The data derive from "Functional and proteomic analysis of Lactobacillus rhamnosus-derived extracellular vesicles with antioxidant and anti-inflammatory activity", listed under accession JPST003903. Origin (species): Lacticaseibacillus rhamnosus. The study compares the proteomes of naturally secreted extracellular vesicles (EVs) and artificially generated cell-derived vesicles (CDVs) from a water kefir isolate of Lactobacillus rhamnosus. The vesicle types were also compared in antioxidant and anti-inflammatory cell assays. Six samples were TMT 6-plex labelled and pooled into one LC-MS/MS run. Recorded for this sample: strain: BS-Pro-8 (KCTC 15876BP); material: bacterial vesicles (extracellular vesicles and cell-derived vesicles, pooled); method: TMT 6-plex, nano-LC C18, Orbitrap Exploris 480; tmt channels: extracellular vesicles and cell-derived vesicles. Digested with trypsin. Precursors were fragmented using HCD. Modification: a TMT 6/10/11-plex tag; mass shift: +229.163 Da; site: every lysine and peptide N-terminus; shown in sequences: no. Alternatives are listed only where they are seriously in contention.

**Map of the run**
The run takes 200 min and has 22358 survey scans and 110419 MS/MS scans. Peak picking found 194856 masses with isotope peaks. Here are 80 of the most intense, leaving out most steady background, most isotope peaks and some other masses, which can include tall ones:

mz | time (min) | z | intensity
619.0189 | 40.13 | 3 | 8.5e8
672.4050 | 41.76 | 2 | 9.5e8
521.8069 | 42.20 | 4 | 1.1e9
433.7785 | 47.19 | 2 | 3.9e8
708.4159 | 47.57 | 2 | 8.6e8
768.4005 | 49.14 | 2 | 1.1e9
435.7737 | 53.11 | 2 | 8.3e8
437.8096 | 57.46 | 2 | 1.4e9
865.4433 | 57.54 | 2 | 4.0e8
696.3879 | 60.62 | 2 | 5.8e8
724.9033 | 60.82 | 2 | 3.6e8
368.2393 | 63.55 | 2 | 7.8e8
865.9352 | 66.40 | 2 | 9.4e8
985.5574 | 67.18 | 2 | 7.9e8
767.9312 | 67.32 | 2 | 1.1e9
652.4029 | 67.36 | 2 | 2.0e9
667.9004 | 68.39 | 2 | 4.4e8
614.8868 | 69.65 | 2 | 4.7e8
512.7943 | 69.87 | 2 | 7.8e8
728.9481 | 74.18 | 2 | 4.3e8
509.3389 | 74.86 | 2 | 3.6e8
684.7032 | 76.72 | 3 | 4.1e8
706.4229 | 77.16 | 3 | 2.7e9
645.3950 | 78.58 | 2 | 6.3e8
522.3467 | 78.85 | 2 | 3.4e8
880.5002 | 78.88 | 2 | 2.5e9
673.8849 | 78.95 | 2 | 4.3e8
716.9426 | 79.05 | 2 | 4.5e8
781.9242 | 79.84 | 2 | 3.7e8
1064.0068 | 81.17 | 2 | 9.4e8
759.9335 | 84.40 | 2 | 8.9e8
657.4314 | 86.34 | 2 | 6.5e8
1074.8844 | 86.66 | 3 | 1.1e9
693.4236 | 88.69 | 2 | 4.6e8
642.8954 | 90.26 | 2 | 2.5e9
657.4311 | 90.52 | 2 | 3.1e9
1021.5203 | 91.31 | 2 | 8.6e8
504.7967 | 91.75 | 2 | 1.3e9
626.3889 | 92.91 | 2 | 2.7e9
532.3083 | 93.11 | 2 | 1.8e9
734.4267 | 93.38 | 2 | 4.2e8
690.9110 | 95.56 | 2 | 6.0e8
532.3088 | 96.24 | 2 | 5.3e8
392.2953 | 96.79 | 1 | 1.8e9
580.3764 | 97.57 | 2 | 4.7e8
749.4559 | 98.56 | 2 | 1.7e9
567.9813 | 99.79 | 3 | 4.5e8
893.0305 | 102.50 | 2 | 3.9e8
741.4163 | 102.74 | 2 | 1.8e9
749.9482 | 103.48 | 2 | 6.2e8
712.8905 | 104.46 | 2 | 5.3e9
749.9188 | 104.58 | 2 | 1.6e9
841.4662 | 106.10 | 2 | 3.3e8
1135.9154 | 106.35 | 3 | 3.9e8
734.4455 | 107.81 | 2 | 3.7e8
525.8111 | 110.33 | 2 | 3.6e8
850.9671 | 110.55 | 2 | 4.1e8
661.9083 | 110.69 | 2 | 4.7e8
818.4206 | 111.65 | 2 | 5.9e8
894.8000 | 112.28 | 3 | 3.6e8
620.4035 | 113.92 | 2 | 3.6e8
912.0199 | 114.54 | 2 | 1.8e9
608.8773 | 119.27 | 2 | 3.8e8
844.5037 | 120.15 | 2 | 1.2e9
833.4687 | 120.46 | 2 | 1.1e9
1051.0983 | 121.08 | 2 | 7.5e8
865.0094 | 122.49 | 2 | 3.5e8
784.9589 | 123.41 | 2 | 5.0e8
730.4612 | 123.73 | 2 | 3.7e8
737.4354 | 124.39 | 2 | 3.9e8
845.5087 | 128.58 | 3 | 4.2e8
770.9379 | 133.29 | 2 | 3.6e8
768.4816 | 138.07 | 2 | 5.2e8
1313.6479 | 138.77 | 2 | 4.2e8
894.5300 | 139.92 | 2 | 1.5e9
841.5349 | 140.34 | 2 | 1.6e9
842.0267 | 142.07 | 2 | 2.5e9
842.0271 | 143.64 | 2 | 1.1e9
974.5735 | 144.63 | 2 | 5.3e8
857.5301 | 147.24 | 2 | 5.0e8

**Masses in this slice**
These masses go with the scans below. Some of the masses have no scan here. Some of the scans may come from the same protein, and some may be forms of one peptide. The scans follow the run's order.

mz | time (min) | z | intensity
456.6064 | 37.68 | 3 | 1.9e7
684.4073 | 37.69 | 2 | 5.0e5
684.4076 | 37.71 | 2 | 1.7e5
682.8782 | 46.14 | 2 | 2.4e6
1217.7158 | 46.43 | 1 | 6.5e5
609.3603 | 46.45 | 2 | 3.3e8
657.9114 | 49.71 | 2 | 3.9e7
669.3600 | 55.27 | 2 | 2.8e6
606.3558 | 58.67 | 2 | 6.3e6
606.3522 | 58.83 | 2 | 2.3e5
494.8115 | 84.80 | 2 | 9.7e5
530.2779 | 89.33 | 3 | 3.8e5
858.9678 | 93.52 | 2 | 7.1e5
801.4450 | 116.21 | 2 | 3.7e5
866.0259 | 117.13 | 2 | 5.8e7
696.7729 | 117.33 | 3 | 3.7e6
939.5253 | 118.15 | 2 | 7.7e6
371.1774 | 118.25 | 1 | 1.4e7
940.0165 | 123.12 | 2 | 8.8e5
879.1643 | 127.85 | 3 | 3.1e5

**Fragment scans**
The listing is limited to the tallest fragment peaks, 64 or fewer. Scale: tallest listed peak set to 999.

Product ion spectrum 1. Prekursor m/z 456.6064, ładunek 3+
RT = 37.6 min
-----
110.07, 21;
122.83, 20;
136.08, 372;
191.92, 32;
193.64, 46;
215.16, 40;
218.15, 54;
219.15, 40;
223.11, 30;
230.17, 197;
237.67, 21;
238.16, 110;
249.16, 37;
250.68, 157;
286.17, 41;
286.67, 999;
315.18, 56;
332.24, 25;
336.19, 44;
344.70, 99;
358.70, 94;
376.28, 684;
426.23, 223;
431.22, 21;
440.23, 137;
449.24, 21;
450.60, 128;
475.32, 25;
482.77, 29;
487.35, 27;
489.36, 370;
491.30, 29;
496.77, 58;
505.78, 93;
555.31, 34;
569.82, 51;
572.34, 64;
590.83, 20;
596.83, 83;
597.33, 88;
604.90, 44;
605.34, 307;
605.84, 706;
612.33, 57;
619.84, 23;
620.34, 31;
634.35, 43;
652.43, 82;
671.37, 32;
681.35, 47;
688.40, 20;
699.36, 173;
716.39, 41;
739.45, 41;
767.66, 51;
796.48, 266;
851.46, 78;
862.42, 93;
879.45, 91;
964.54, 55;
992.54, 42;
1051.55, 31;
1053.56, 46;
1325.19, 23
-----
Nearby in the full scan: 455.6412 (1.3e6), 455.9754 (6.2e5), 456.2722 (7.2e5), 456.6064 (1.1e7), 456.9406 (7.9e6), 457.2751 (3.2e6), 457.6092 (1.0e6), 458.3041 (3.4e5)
Interpreted peaks: 376.28: y(1)+ | 489.36: y(2)+ | 652.43: y(3)+ | 739.45: y(4)+ | 796.48: y(5)+ | 193.64: b(1)++ | 572.34: b(3)+ | 286.67: b(3)++ | 315.18: b(4)++ | 716.39: b(5)+ | 358.70: b(5)++ | 879.45: b(6)+ | 440.23: b(6)++ | 992.54: b(7)+ | 496.77: b(7)++ | 555.31: b(3)-NH3+ | 612.33: b(4)-NH3+ | 699.36: b(5)-NH3+ | 862.42: b(6)-NH3+ | 431.22: b(6)-H2O++ | 688.40: a(5)+ | 851.46: a(6)+ | 964.54: a(7)+ | 450.60: p-H2O+++ | 136.08: imm. Y | 230.17: cleaved tag
Peptide candidates:
- RADGSYIK (0.99)

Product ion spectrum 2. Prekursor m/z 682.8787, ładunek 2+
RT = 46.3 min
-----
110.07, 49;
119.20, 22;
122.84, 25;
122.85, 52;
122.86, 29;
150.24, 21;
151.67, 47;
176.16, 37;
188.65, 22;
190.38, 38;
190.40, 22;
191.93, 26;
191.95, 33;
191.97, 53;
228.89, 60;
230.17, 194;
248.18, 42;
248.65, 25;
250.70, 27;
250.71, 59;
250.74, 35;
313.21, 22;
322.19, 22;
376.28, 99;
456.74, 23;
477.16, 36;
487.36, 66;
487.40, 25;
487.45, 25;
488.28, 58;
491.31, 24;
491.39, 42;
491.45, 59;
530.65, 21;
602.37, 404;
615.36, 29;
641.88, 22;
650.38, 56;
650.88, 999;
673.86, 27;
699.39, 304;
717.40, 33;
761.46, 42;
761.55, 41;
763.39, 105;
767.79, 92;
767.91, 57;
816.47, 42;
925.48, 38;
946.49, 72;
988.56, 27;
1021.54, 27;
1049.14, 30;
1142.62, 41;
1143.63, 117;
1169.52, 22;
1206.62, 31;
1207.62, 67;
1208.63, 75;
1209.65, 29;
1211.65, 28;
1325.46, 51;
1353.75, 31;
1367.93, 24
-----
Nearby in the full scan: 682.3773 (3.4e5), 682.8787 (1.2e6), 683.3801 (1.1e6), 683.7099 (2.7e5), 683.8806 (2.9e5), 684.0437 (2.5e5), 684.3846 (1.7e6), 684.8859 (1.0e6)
Interpreted peaks: 376.28: y(1)+ | 602.37: y(3)+ | 717.40: y(4)+ | 816.47: y(5)+ | 988.56: y(7)+ | 763.39: b(5)+ | 699.39: y(4)-H2O+ | 925.48: b(7)-CH4SO+ | 650.88: p-CH4SO++ | 230.17: cleaved tag
Peptide candidates:
- M(ox)ATVDPEK (0.99)

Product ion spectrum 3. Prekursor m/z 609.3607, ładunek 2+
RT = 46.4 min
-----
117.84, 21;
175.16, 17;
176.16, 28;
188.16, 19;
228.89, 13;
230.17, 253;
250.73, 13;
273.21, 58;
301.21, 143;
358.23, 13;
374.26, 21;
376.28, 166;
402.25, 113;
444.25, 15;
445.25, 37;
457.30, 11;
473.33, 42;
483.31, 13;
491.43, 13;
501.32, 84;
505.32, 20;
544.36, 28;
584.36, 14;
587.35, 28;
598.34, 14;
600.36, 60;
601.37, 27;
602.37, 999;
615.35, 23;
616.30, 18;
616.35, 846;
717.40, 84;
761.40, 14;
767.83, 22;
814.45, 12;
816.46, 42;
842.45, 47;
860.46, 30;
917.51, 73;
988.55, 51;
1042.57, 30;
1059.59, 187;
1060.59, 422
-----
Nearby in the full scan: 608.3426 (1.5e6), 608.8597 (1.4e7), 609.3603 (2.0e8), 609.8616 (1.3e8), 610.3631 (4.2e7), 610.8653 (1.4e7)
Relative to scan 2, the neutral mass is about 147.04 Da lighter. The peaks in common include that scan's y(1)+, y(3)+, y(4)+ and y(5)+. Shifted by that mass: scan 2's b(5)+ to 616.35 (b(4)+ here).
Interpreted peaks: 376.28: y(1)+ | 505.32: y(2)+ | 602.37: y(3)+ | 717.40: y(4)+ | 816.46: y(5)+ | 917.51: y(6)+ | 301.21: b(1)+ | 402.25: b(2)+ | 501.32: b(3)+ | 616.35: b(4)+ | 842.45: b(6)+ | 584.36: y(3)-H2O+ | 483.31: b(3)-H2O+ | 598.34: b(4)-H2O+ | 273.21: a(1)+ | 374.26: a(2)+ | 473.33: a(3)+ | 814.45: a(6)+ | 600.36: p-H2O++ | 230.17: cleaved tag
Peptide candidates:
- ATVDPEK (0.99)

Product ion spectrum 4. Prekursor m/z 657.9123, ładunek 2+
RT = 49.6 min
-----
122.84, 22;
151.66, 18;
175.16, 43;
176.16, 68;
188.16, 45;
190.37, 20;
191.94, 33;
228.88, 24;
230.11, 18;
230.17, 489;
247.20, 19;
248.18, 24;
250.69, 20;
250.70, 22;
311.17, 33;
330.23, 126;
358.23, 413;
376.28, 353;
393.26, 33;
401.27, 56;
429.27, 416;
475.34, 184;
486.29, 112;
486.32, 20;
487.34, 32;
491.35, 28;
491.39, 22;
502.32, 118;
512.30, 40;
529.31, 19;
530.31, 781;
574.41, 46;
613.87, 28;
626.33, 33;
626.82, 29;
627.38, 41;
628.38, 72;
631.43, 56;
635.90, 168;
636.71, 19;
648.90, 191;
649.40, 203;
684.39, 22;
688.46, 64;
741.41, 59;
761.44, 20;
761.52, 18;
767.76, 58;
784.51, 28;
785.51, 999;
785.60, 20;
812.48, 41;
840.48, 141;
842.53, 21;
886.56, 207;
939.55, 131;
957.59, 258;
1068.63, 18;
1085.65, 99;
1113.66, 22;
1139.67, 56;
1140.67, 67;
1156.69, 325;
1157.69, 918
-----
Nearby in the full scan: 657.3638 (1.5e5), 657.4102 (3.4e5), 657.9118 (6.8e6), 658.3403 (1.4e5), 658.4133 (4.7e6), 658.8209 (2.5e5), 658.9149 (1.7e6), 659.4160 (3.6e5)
Interpreted peaks: 376.28: y(1)+ | 475.34: y(2)+ | 574.41: y(3)+ | 631.43: y(4)+ | 688.46: y(5)+ | 785.51: y(6)+ | 393.26: y(6)++ | 886.56: y(7)+ | 957.59: y(8)+ | 358.23: b(1)+ | 429.27: b(2)+ | 530.31: b(3)+ | 684.39: b(5)+ | 741.41: b(6)+ | 840.48: b(7)+ | 939.55: b(8)+ | 512.30: b(3)-H2O+ | 330.23: a(1)+ | 401.27: a(2)+ | 502.32: a(3)+ | 812.48: a(7)+ | 648.90: p-H2O++ | 649.40: p-NH3++ | 311.17: int PGGV | 230.17: cleaved tag
Peptide candidates:
- QATPGGVVK (0.99)

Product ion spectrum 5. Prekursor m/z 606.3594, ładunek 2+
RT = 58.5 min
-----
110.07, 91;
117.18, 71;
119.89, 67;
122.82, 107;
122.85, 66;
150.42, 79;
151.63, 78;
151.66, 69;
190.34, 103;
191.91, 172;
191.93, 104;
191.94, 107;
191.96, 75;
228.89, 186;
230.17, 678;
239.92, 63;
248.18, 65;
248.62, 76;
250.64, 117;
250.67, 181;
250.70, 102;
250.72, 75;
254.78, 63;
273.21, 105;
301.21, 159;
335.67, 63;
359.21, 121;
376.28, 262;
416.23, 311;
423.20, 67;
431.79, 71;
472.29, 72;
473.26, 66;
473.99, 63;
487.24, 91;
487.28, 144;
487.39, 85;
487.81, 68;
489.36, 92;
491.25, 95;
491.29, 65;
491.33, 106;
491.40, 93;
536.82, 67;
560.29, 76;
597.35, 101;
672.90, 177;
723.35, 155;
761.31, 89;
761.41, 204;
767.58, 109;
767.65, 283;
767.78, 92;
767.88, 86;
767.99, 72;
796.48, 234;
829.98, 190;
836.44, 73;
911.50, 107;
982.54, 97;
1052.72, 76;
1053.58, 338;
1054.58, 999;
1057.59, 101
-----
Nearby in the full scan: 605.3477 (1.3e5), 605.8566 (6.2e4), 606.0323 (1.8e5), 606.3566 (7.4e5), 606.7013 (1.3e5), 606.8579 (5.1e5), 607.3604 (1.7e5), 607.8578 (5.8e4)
Relative to scan 1, the neutral mass is about 156.09 Da lighter. The peaks in common include scan 1's y(1)+, y(2)+ and y(5)+. Moved by the same mass: scan 1's b(3)+ to 416.23 (b(2)+ here), b(5)+ to 560.29 (b(4)+ here), b(6)+ to 723.35 (b(5)+ here), b(7)+ to 836.44 (b(6)+ here).
Interpreted peaks: 376.28: y(1)+ | 489.36: y(2)+ | 796.48: y(5)+ | 911.50: y(6)+ | 301.21: b(1)+ | 416.23: b(2)+ | 473.26: b(3)+ | 560.29: b(4)+ | 723.35: b(5)+ | 836.44: b(6)+ | 273.21: a(1)+ | 597.35: p-H2O++ | 230.17: cleaved tag
Peptide candidates:
- ADGSYIK (0.99)

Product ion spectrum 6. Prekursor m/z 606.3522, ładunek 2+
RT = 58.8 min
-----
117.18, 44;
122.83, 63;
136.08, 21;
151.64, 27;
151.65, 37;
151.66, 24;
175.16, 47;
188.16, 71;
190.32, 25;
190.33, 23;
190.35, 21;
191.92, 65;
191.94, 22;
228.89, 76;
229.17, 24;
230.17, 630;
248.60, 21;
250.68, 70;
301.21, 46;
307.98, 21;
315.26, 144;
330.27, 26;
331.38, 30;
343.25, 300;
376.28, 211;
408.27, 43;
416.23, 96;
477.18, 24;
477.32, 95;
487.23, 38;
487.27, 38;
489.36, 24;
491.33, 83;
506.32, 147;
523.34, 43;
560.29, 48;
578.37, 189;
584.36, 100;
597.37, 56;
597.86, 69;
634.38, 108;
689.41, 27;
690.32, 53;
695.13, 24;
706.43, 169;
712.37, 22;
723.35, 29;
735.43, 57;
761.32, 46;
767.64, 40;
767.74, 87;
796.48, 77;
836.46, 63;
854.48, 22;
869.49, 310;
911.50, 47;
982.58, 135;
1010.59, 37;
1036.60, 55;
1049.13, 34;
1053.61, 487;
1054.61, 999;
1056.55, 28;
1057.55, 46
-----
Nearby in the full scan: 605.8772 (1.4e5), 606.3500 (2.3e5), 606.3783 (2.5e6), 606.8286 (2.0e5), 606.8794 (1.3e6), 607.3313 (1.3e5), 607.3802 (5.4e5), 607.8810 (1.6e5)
Same precursor as scan 5 and at about the same time. The peaks in common include scan 5's b(1)+, b(2)+, b(4)+, b(5)+, y(1)+, y(2)+, y(5)+ and y(6)+.
Interpreted peaks: 376.28: y(1)+ | 489.36: y(2)+ | 796.48: y(5)+ | 911.50: y(6)+ | 301.21: b(1)+ | 416.23: b(2)+ | 560.29: b(4)+ | 723.35: b(5)+ | 136.08: imm. Y | 230.17: cleaved tag
Peptide candidates:
- ADGSYIK (0.90)

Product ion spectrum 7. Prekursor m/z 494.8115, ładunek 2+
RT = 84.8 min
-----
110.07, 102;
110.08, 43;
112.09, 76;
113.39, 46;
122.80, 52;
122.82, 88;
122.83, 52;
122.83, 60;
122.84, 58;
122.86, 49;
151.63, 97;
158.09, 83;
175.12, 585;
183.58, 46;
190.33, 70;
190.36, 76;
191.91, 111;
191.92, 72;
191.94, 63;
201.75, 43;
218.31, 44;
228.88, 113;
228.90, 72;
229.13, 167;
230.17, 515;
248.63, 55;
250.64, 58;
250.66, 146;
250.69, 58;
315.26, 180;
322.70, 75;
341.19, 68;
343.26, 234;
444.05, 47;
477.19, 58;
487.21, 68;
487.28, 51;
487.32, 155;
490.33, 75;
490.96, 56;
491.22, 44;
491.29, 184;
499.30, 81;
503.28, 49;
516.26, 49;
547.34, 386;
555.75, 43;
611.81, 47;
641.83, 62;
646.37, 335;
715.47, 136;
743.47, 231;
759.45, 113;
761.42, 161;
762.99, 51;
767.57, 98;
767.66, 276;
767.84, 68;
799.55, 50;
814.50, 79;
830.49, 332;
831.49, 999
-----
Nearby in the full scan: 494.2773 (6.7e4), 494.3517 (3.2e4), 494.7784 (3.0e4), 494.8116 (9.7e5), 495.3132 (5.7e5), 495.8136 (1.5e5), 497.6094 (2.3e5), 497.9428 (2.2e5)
Interpreted peaks: 175.12: y(1)+ | 499.30: y(5)+ | 646.37: y(6)+ | 343.26: b(1)+ | 490.33: b(2)+ | 547.34: b(3)+ | 743.47: b(5)+ | 814.50: b(6)+ | 158.09: y(1)-NH3+ | 229.13: y(2)-NH3+ | 315.26: a(1)+ | 715.47: a(5)+ | 112.09: imm. R-NH3 | 230.17: cleaved tag
Peptide candidates:
- IFGPVAR (0.90)

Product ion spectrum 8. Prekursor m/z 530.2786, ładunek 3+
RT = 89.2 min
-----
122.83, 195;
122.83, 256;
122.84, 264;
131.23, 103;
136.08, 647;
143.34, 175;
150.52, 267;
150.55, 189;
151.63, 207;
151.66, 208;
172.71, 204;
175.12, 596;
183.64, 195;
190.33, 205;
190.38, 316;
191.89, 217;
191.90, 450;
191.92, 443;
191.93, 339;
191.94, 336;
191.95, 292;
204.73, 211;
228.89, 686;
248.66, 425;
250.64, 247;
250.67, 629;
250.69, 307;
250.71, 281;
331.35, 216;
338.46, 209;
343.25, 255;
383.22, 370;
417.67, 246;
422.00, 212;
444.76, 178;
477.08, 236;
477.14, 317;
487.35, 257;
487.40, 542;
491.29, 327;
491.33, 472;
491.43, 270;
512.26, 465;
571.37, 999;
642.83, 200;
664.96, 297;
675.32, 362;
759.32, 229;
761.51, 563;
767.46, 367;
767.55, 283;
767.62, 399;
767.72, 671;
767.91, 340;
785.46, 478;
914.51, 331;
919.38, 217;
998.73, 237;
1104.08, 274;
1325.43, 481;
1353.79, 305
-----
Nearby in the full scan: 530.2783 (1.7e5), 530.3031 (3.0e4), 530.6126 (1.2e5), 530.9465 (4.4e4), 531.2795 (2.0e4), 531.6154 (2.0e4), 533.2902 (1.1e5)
Interpreted peaks: 175.12: y(1)+ | 383.22: y(3)+ | 512.26: y(4)+ | 675.32: y(5)+ | 919.38: y(7)+ | 343.25: b(1)+ | 571.37: b(3)+ | 785.46: b(5)+ | 914.51: b(6)+ | 767.46: b(5)-H2O+ | 136.08: imm. Y
Peptide candidates:
- LLDVDEYEAHR (0.99)

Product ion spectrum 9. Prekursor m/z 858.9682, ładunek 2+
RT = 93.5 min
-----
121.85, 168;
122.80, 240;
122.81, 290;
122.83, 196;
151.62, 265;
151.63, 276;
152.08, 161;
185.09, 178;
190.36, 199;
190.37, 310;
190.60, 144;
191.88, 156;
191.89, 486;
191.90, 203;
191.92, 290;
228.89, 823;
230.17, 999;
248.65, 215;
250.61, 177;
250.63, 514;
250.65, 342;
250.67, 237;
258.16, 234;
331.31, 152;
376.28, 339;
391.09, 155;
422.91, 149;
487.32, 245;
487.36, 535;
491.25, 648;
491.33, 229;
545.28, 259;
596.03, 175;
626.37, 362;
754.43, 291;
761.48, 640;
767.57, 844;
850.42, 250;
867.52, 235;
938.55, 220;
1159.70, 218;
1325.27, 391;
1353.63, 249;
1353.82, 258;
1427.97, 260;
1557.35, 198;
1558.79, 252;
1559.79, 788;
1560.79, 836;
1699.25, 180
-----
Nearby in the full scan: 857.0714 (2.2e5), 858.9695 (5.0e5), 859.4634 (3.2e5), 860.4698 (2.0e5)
Interpreted peaks: 376.28: y(1)+ | 626.37: y(3)+ | 754.43: y(4)+ | 867.52: y(5)+ | 938.55: y(6)+ | 545.28: b(3)+ | 850.42: b(6)+ | 230.17: cleaved tag
Peptide candidates:
- EGESFAIQSYK (0.90)

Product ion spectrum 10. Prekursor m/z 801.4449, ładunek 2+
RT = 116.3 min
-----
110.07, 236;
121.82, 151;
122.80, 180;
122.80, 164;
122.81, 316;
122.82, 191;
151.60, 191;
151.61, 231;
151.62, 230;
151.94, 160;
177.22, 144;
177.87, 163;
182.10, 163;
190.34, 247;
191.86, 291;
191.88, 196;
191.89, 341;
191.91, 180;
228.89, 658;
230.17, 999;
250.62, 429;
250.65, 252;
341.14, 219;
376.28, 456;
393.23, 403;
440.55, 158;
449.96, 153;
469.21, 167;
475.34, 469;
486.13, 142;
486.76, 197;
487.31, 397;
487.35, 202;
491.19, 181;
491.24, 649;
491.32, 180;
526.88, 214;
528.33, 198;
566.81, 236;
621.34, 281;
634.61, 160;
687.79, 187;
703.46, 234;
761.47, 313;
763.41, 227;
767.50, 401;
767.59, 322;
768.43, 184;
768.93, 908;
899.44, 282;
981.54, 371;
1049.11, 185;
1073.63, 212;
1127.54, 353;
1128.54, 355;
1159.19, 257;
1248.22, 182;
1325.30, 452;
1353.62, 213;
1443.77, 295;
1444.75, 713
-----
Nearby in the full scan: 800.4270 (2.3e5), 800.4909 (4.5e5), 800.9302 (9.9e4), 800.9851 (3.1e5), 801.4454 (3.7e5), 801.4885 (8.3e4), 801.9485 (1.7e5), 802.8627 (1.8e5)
Interpreted peaks: 376.28: y(1)+ | 475.34: y(2)+ | 703.46: y(4)+ | 981.54: y(6)+ | 393.23: b(1)+ | 621.34: b(3)+ | 899.44: b(5)+ | 1127.54: b(7)+ | 230.17: cleaved tag | 1128.54: b(7)+ M+1
Peptide candidates:
- YIDYDLDVK (0.99)

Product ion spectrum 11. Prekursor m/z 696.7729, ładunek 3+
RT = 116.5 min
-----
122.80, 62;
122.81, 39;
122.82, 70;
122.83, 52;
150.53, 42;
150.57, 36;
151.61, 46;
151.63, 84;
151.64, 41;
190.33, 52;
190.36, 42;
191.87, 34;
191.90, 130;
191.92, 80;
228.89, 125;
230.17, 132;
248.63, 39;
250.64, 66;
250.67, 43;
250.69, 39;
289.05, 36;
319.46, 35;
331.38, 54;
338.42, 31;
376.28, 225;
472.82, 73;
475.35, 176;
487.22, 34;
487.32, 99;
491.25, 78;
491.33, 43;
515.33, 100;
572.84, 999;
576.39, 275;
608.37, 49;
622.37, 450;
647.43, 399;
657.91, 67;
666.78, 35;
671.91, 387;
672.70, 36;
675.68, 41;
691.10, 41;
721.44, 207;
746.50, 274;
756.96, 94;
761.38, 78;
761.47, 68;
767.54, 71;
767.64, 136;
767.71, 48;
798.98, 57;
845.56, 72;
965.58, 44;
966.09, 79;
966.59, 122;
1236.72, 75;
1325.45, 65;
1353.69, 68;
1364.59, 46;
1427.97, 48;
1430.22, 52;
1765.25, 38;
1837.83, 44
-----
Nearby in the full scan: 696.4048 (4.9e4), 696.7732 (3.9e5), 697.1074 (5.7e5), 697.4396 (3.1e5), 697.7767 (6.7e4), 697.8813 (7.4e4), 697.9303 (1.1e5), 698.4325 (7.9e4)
Interpreted peaks: 376.28: y(1)+ | 475.35: y(2)+ | 576.39: y(3)+ | 647.43: y(4)+ | 746.50: y(5)+ | 845.56: y(6)+ | 472.82: y(7)++ | 515.33: b(6)++ | 572.84: b(7)++ | 622.37: b(8)++ | 671.91: b(9)++ | 721.44: b(10)++ | 756.96: b(11)++ | 691.10: p-NH3+++ | 230.17: cleaved tag
Peptide candidates:
- KTGNIGDVVVATVK (0.99)

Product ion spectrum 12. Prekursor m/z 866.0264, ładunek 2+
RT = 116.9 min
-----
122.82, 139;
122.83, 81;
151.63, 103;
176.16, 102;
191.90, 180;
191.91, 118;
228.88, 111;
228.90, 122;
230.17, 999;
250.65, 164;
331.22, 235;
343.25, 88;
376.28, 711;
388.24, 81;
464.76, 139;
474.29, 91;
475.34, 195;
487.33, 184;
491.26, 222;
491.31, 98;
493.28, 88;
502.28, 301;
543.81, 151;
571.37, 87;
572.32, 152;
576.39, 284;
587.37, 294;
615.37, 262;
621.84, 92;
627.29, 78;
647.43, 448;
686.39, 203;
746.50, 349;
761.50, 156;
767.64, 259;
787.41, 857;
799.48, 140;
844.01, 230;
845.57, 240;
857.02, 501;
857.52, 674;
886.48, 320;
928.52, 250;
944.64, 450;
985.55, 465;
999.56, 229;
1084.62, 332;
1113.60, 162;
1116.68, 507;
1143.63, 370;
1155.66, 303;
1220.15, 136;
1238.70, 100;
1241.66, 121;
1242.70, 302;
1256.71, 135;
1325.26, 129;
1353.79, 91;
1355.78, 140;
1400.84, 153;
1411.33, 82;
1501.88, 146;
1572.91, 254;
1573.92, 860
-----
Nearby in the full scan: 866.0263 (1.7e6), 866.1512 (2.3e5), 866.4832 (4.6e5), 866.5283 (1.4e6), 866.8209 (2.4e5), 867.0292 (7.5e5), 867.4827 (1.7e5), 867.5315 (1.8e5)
Relative to scan 11, the neutral mass is about 357.26 Da lighter. Recurring here: scan 11's y(1)+, y(2)+, y(3)+, y(4)+, y(5)+ and y(6)+.
Interpreted peaks: 376.28: y(1)+ | 475.34: y(2)+ | 576.39: y(3)+ | 647.43: y(4)+ | 746.50: y(5)+ | 845.57: y(6)+ | 944.64: y(7)+ | 1116.68: y(9)+ | 1400.84: y(12)+ | 331.22: b(1)+ | 388.24: b(2)+ | 502.28: b(3)+ | 615.37: b(4)+ | 787.41: b(6)+ | 886.48: b(7)+ | 985.55: b(8)+ | 1084.62: b(9)+ | 1155.66: b(10)+ | 1256.71: b(11)+ | 1355.78: b(12)+ | 1238.70: b(11)-H2O+ | 474.29: a(3)+ | 587.37: a(4)+ | 857.02: p-H2O++ | 857.52: p-NH3++ | 230.17: cleaved tag
Peptide candidates:
- TGNIGDVVVATVK (0.99)
Another precursor seems to contribute: LIDDLEANQIVGPSEGSKPR/3 at m/z 866.15, with 571.37: b(3)+ | 686.39: b(4)+ | 799.48: b(5)+ | 928.52: b(6)+ | 999.56: b(7)+ | 1113.60: b(8)+ | 1143.63: y(9)+ | 1241.66: b(9)+ | 1242.70: y(10)+

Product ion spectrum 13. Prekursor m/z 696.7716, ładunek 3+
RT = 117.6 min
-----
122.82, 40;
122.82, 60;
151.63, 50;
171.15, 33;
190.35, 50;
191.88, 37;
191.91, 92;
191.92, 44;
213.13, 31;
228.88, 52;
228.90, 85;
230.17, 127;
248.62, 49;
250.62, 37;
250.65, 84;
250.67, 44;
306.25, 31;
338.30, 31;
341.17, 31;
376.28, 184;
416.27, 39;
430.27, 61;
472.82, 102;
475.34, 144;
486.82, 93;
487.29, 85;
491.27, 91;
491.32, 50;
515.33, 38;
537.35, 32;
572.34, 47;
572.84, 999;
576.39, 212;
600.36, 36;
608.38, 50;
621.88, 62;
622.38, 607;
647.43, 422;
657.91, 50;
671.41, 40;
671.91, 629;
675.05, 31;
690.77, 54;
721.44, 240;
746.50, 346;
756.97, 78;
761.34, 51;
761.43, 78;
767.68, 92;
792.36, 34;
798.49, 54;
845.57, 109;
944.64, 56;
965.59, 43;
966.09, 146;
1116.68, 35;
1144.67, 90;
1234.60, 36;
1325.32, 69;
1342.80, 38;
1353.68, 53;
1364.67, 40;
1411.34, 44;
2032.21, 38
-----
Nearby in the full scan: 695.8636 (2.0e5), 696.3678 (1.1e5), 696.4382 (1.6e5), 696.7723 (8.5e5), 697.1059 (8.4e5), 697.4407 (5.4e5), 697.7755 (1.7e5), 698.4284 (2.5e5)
The same precursor as scan 11. Shared peaks include that scan's b(11)++, y(1)+, y(2)+, y(3)+, y(4)+, y(5)+, y(6)+ and y(7)++.
Interpreted peaks: 376.28: y(1)+ | 475.34: y(2)+ | 576.39: y(3)+ | 647.43: y(4)+ | 746.50: y(5)+ | 845.57: y(6)+ | 944.64: y(7)+ | 472.82: y(7)++ | 1116.68: y(9)+ | 430.27: b(4)++ | 486.82: b(5)++ | 515.33: b(6)++ | 1144.67: b(7)+ | 572.84: b(7)++ | 622.38: b(8)++ | 1342.80: b(9)+ | 671.91: b(9)++ | 721.44: b(10)++ | 756.97: b(11)++ | 798.49: b(12)-H2O++ | 690.77: p-H2O+++ | 230.17: cleaved tag
Peptide candidates:
- KTGNIGDVVVATVK (0.99)

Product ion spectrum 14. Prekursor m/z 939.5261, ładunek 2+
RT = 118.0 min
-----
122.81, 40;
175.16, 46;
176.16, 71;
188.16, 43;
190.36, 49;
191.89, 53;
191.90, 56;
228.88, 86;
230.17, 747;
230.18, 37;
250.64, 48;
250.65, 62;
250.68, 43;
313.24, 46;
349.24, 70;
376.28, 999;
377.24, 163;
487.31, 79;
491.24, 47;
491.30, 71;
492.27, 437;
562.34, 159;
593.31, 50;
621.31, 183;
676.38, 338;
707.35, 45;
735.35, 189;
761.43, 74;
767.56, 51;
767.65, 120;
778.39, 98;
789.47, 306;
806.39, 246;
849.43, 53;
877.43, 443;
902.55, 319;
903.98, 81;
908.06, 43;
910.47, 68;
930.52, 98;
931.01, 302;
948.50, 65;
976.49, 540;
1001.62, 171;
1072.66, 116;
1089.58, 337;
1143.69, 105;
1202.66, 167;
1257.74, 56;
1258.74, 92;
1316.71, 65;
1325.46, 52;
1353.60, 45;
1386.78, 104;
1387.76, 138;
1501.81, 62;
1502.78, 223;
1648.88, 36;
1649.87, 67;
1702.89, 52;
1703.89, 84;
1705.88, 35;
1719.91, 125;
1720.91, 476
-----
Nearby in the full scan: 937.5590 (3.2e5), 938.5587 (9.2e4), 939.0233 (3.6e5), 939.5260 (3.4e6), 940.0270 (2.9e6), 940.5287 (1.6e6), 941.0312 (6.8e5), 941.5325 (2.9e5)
Interpreted peaks: 376.28: y(1)+ | 491.30: y(2)+ | 562.34: y(3)+ | 676.38: y(4)+ | 789.47: y(5)+ | 902.55: y(6)+ | 1001.62: y(7)+ | 1072.66: y(8)+ | 1143.69: y(9)+ | 1257.74: y(10)+ | 1386.78: y(11)+ | 1501.81: y(12)+ | 377.24: b(1)+ | 492.27: b(2)+ | 621.31: b(3)+ | 735.35: b(4)+ | 806.39: b(5)+ | 877.43: b(6)+ | 976.49: b(7)+ | 1089.58: b(8)+ | 1202.66: b(9)+ | 1316.71: b(10)+ | 1502.78: b(12)+ | 349.24: a(1)+ | 593.31: a(3)+ | 707.35: a(4)+ | 778.39: a(5)+ | 849.43: a(6)+ | 948.50: a(7)+ | 930.52: p-H2O++ | 931.01: p-NH3++ | 230.17: cleaved tag
Peptide candidates:
- FDENAAVIINADK (0.99)

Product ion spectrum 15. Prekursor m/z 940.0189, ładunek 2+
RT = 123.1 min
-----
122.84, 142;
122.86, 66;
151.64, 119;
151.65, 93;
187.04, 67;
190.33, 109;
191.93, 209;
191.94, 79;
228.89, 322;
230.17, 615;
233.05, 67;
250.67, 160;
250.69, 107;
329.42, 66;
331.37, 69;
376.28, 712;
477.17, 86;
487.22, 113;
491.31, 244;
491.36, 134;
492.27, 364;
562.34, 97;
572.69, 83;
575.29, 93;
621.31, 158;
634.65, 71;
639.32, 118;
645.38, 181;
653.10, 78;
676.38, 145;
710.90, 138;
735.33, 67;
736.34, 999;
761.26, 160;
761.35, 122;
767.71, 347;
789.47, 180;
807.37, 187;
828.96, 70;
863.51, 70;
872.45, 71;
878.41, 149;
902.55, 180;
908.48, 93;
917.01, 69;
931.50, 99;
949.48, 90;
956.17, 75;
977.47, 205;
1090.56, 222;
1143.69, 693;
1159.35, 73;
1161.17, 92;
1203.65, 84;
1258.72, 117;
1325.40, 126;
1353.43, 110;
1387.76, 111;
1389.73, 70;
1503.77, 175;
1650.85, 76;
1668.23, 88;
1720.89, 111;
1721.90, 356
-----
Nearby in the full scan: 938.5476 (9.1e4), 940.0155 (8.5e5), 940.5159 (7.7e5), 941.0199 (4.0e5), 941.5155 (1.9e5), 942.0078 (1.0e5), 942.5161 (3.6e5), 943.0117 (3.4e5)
Against scan 14, this peptide measures about 0.99 Da heavier. Shared peaks include scan 14's b(2)+, b(3)+, y(1)+, y(3)+, y(4)+, y(5)+, y(6)+ and y(9)+. Shifted by that mass: scan 14's b(4)+ to 736.34, b(5)+ to 807.37, b(6)+ to 878.41, b(7)+ to 977.47, b(8)+ to 1090.56.
Interpreted peaks: 376.28: y(1)+ | 562.34: y(3)+ | 676.38: y(4)+ | 789.47: y(5)+ | 902.55: y(6)+ | 1143.69: y(9)+ | 1258.72: y(10)+ | 1387.76: y(11)+ | 492.27: b(2)+ | 621.31: b(3)+ | 736.34: b(4)+ | 807.37: b(5)+ | 878.41: b(6)+ | 977.47: b(7)+ | 1090.56: b(8)+ | 1203.65: b(9)+ | 949.48: a(7)+ | 931.50: p-NH3++ | 230.17: cleaved tag
Peptide candidates:
- FDEN(deam)AAVIINADK (0.99)

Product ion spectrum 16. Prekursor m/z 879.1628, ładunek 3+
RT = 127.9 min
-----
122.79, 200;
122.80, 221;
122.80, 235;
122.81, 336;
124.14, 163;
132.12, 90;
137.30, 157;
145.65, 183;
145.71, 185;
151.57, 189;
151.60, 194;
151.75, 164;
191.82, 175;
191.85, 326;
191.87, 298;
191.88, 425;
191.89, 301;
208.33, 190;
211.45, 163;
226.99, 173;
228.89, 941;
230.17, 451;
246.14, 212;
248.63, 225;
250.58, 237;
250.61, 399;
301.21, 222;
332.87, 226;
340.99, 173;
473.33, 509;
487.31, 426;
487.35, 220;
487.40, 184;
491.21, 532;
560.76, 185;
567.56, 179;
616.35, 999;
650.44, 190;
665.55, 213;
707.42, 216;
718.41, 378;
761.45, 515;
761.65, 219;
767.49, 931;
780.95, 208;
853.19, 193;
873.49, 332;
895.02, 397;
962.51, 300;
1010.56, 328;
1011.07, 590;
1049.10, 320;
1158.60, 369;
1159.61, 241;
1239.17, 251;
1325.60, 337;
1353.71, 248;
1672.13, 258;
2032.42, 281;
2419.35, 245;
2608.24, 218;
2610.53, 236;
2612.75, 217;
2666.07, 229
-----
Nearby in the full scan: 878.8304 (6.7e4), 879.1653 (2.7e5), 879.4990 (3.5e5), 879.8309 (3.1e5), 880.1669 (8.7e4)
Interpreted peaks: 718.41: y(4)+ | 1010.56: y(13)++ | 301.21: b(1)+ | 616.35: b(4)+ | 707.42: b(9)++ | 780.95: b(10)++ | 895.02: b(12)++ | 1159.61: y(16)-NH3++ | 473.33: a(3)+ | 873.49: p-NH3+++ | 230.17: cleaved tag | 1011.07: y(13)++ M+1
Peptide candidates:
- ATVDPEKTLFLDEPMNK (0.60)
- none of these (0.40)

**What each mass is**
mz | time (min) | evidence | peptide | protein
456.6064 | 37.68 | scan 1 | RADGSYIK | rplN
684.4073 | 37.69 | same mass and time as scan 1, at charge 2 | RADGSYIK | rplN
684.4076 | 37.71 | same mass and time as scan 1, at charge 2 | RADGSYIK | rplN
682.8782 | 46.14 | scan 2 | M(ox)ATVDPEK | Uncharacterized protein (A0A0E3CPJ0)
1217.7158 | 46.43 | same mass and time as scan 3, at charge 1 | ATVDPEK | Uncharacterized protein (A0A0E3CPJ0)
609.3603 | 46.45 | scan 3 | ATVDPEK | Uncharacterized protein (A0A0E3CPJ0)
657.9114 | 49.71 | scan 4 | QATPGGVVK | rplN
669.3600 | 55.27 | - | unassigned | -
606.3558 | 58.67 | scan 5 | ADGSYIK | rplN
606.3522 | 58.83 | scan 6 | ADGSYIK | rplN
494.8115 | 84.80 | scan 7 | IFGPVAR | rplN
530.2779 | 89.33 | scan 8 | LLDVDEYEAHR | Nucleoside triphosphate/diphosphate phosphatase (A0A7X2J5J7)
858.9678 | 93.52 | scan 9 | EGESFAIQSYK | Nucleoside triphosphate/diphosphate phosphatase (A0A7X2J5J7)
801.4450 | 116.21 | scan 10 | YIDYDLDVK | Nucleoside triphosphate/diphosphate phosphatase (A0A7X2J5J7)
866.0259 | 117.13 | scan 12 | TGNIGDVVVATVK | rplN
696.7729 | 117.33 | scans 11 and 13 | KTGNIGDVVVATVK | rplN
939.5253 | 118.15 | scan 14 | FDENAAVIINADK | rplN
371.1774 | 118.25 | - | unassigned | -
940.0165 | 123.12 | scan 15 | FDEN(deam)AAVIINADK | rplN
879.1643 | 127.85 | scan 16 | ATVDPEKTLFLDEPMNK (uncertain) | Uncharacterized protein (A0A0E3CPJ0), if the peptide is right

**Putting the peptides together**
- Scans 1, 4, 5, 6, 7, 11, 12, 13, 14 and 15: 7 peptides of Large ribosomal subunit protein uL14 (rplN, A0AAX0JZF4). These scans cover residues 31-53, 71-91 and 98-104 of its 122 residues.
- Scans 2 and 3: 2 peptides of Uncharacterized protein (BWR10_11775, A0A0E3CPJ0). These scans cover residues 1-8 of its 73 residues. Scan 16 may belong here too.
- Scans 8, 9 and 10: 3 peptides of Nucleoside triphosphate/diphosphate phosphatase (E6L36_05695, A0A7X2J5J7). These scans cover residues 6-16, 101-109 and 118-128 of its 178 residues.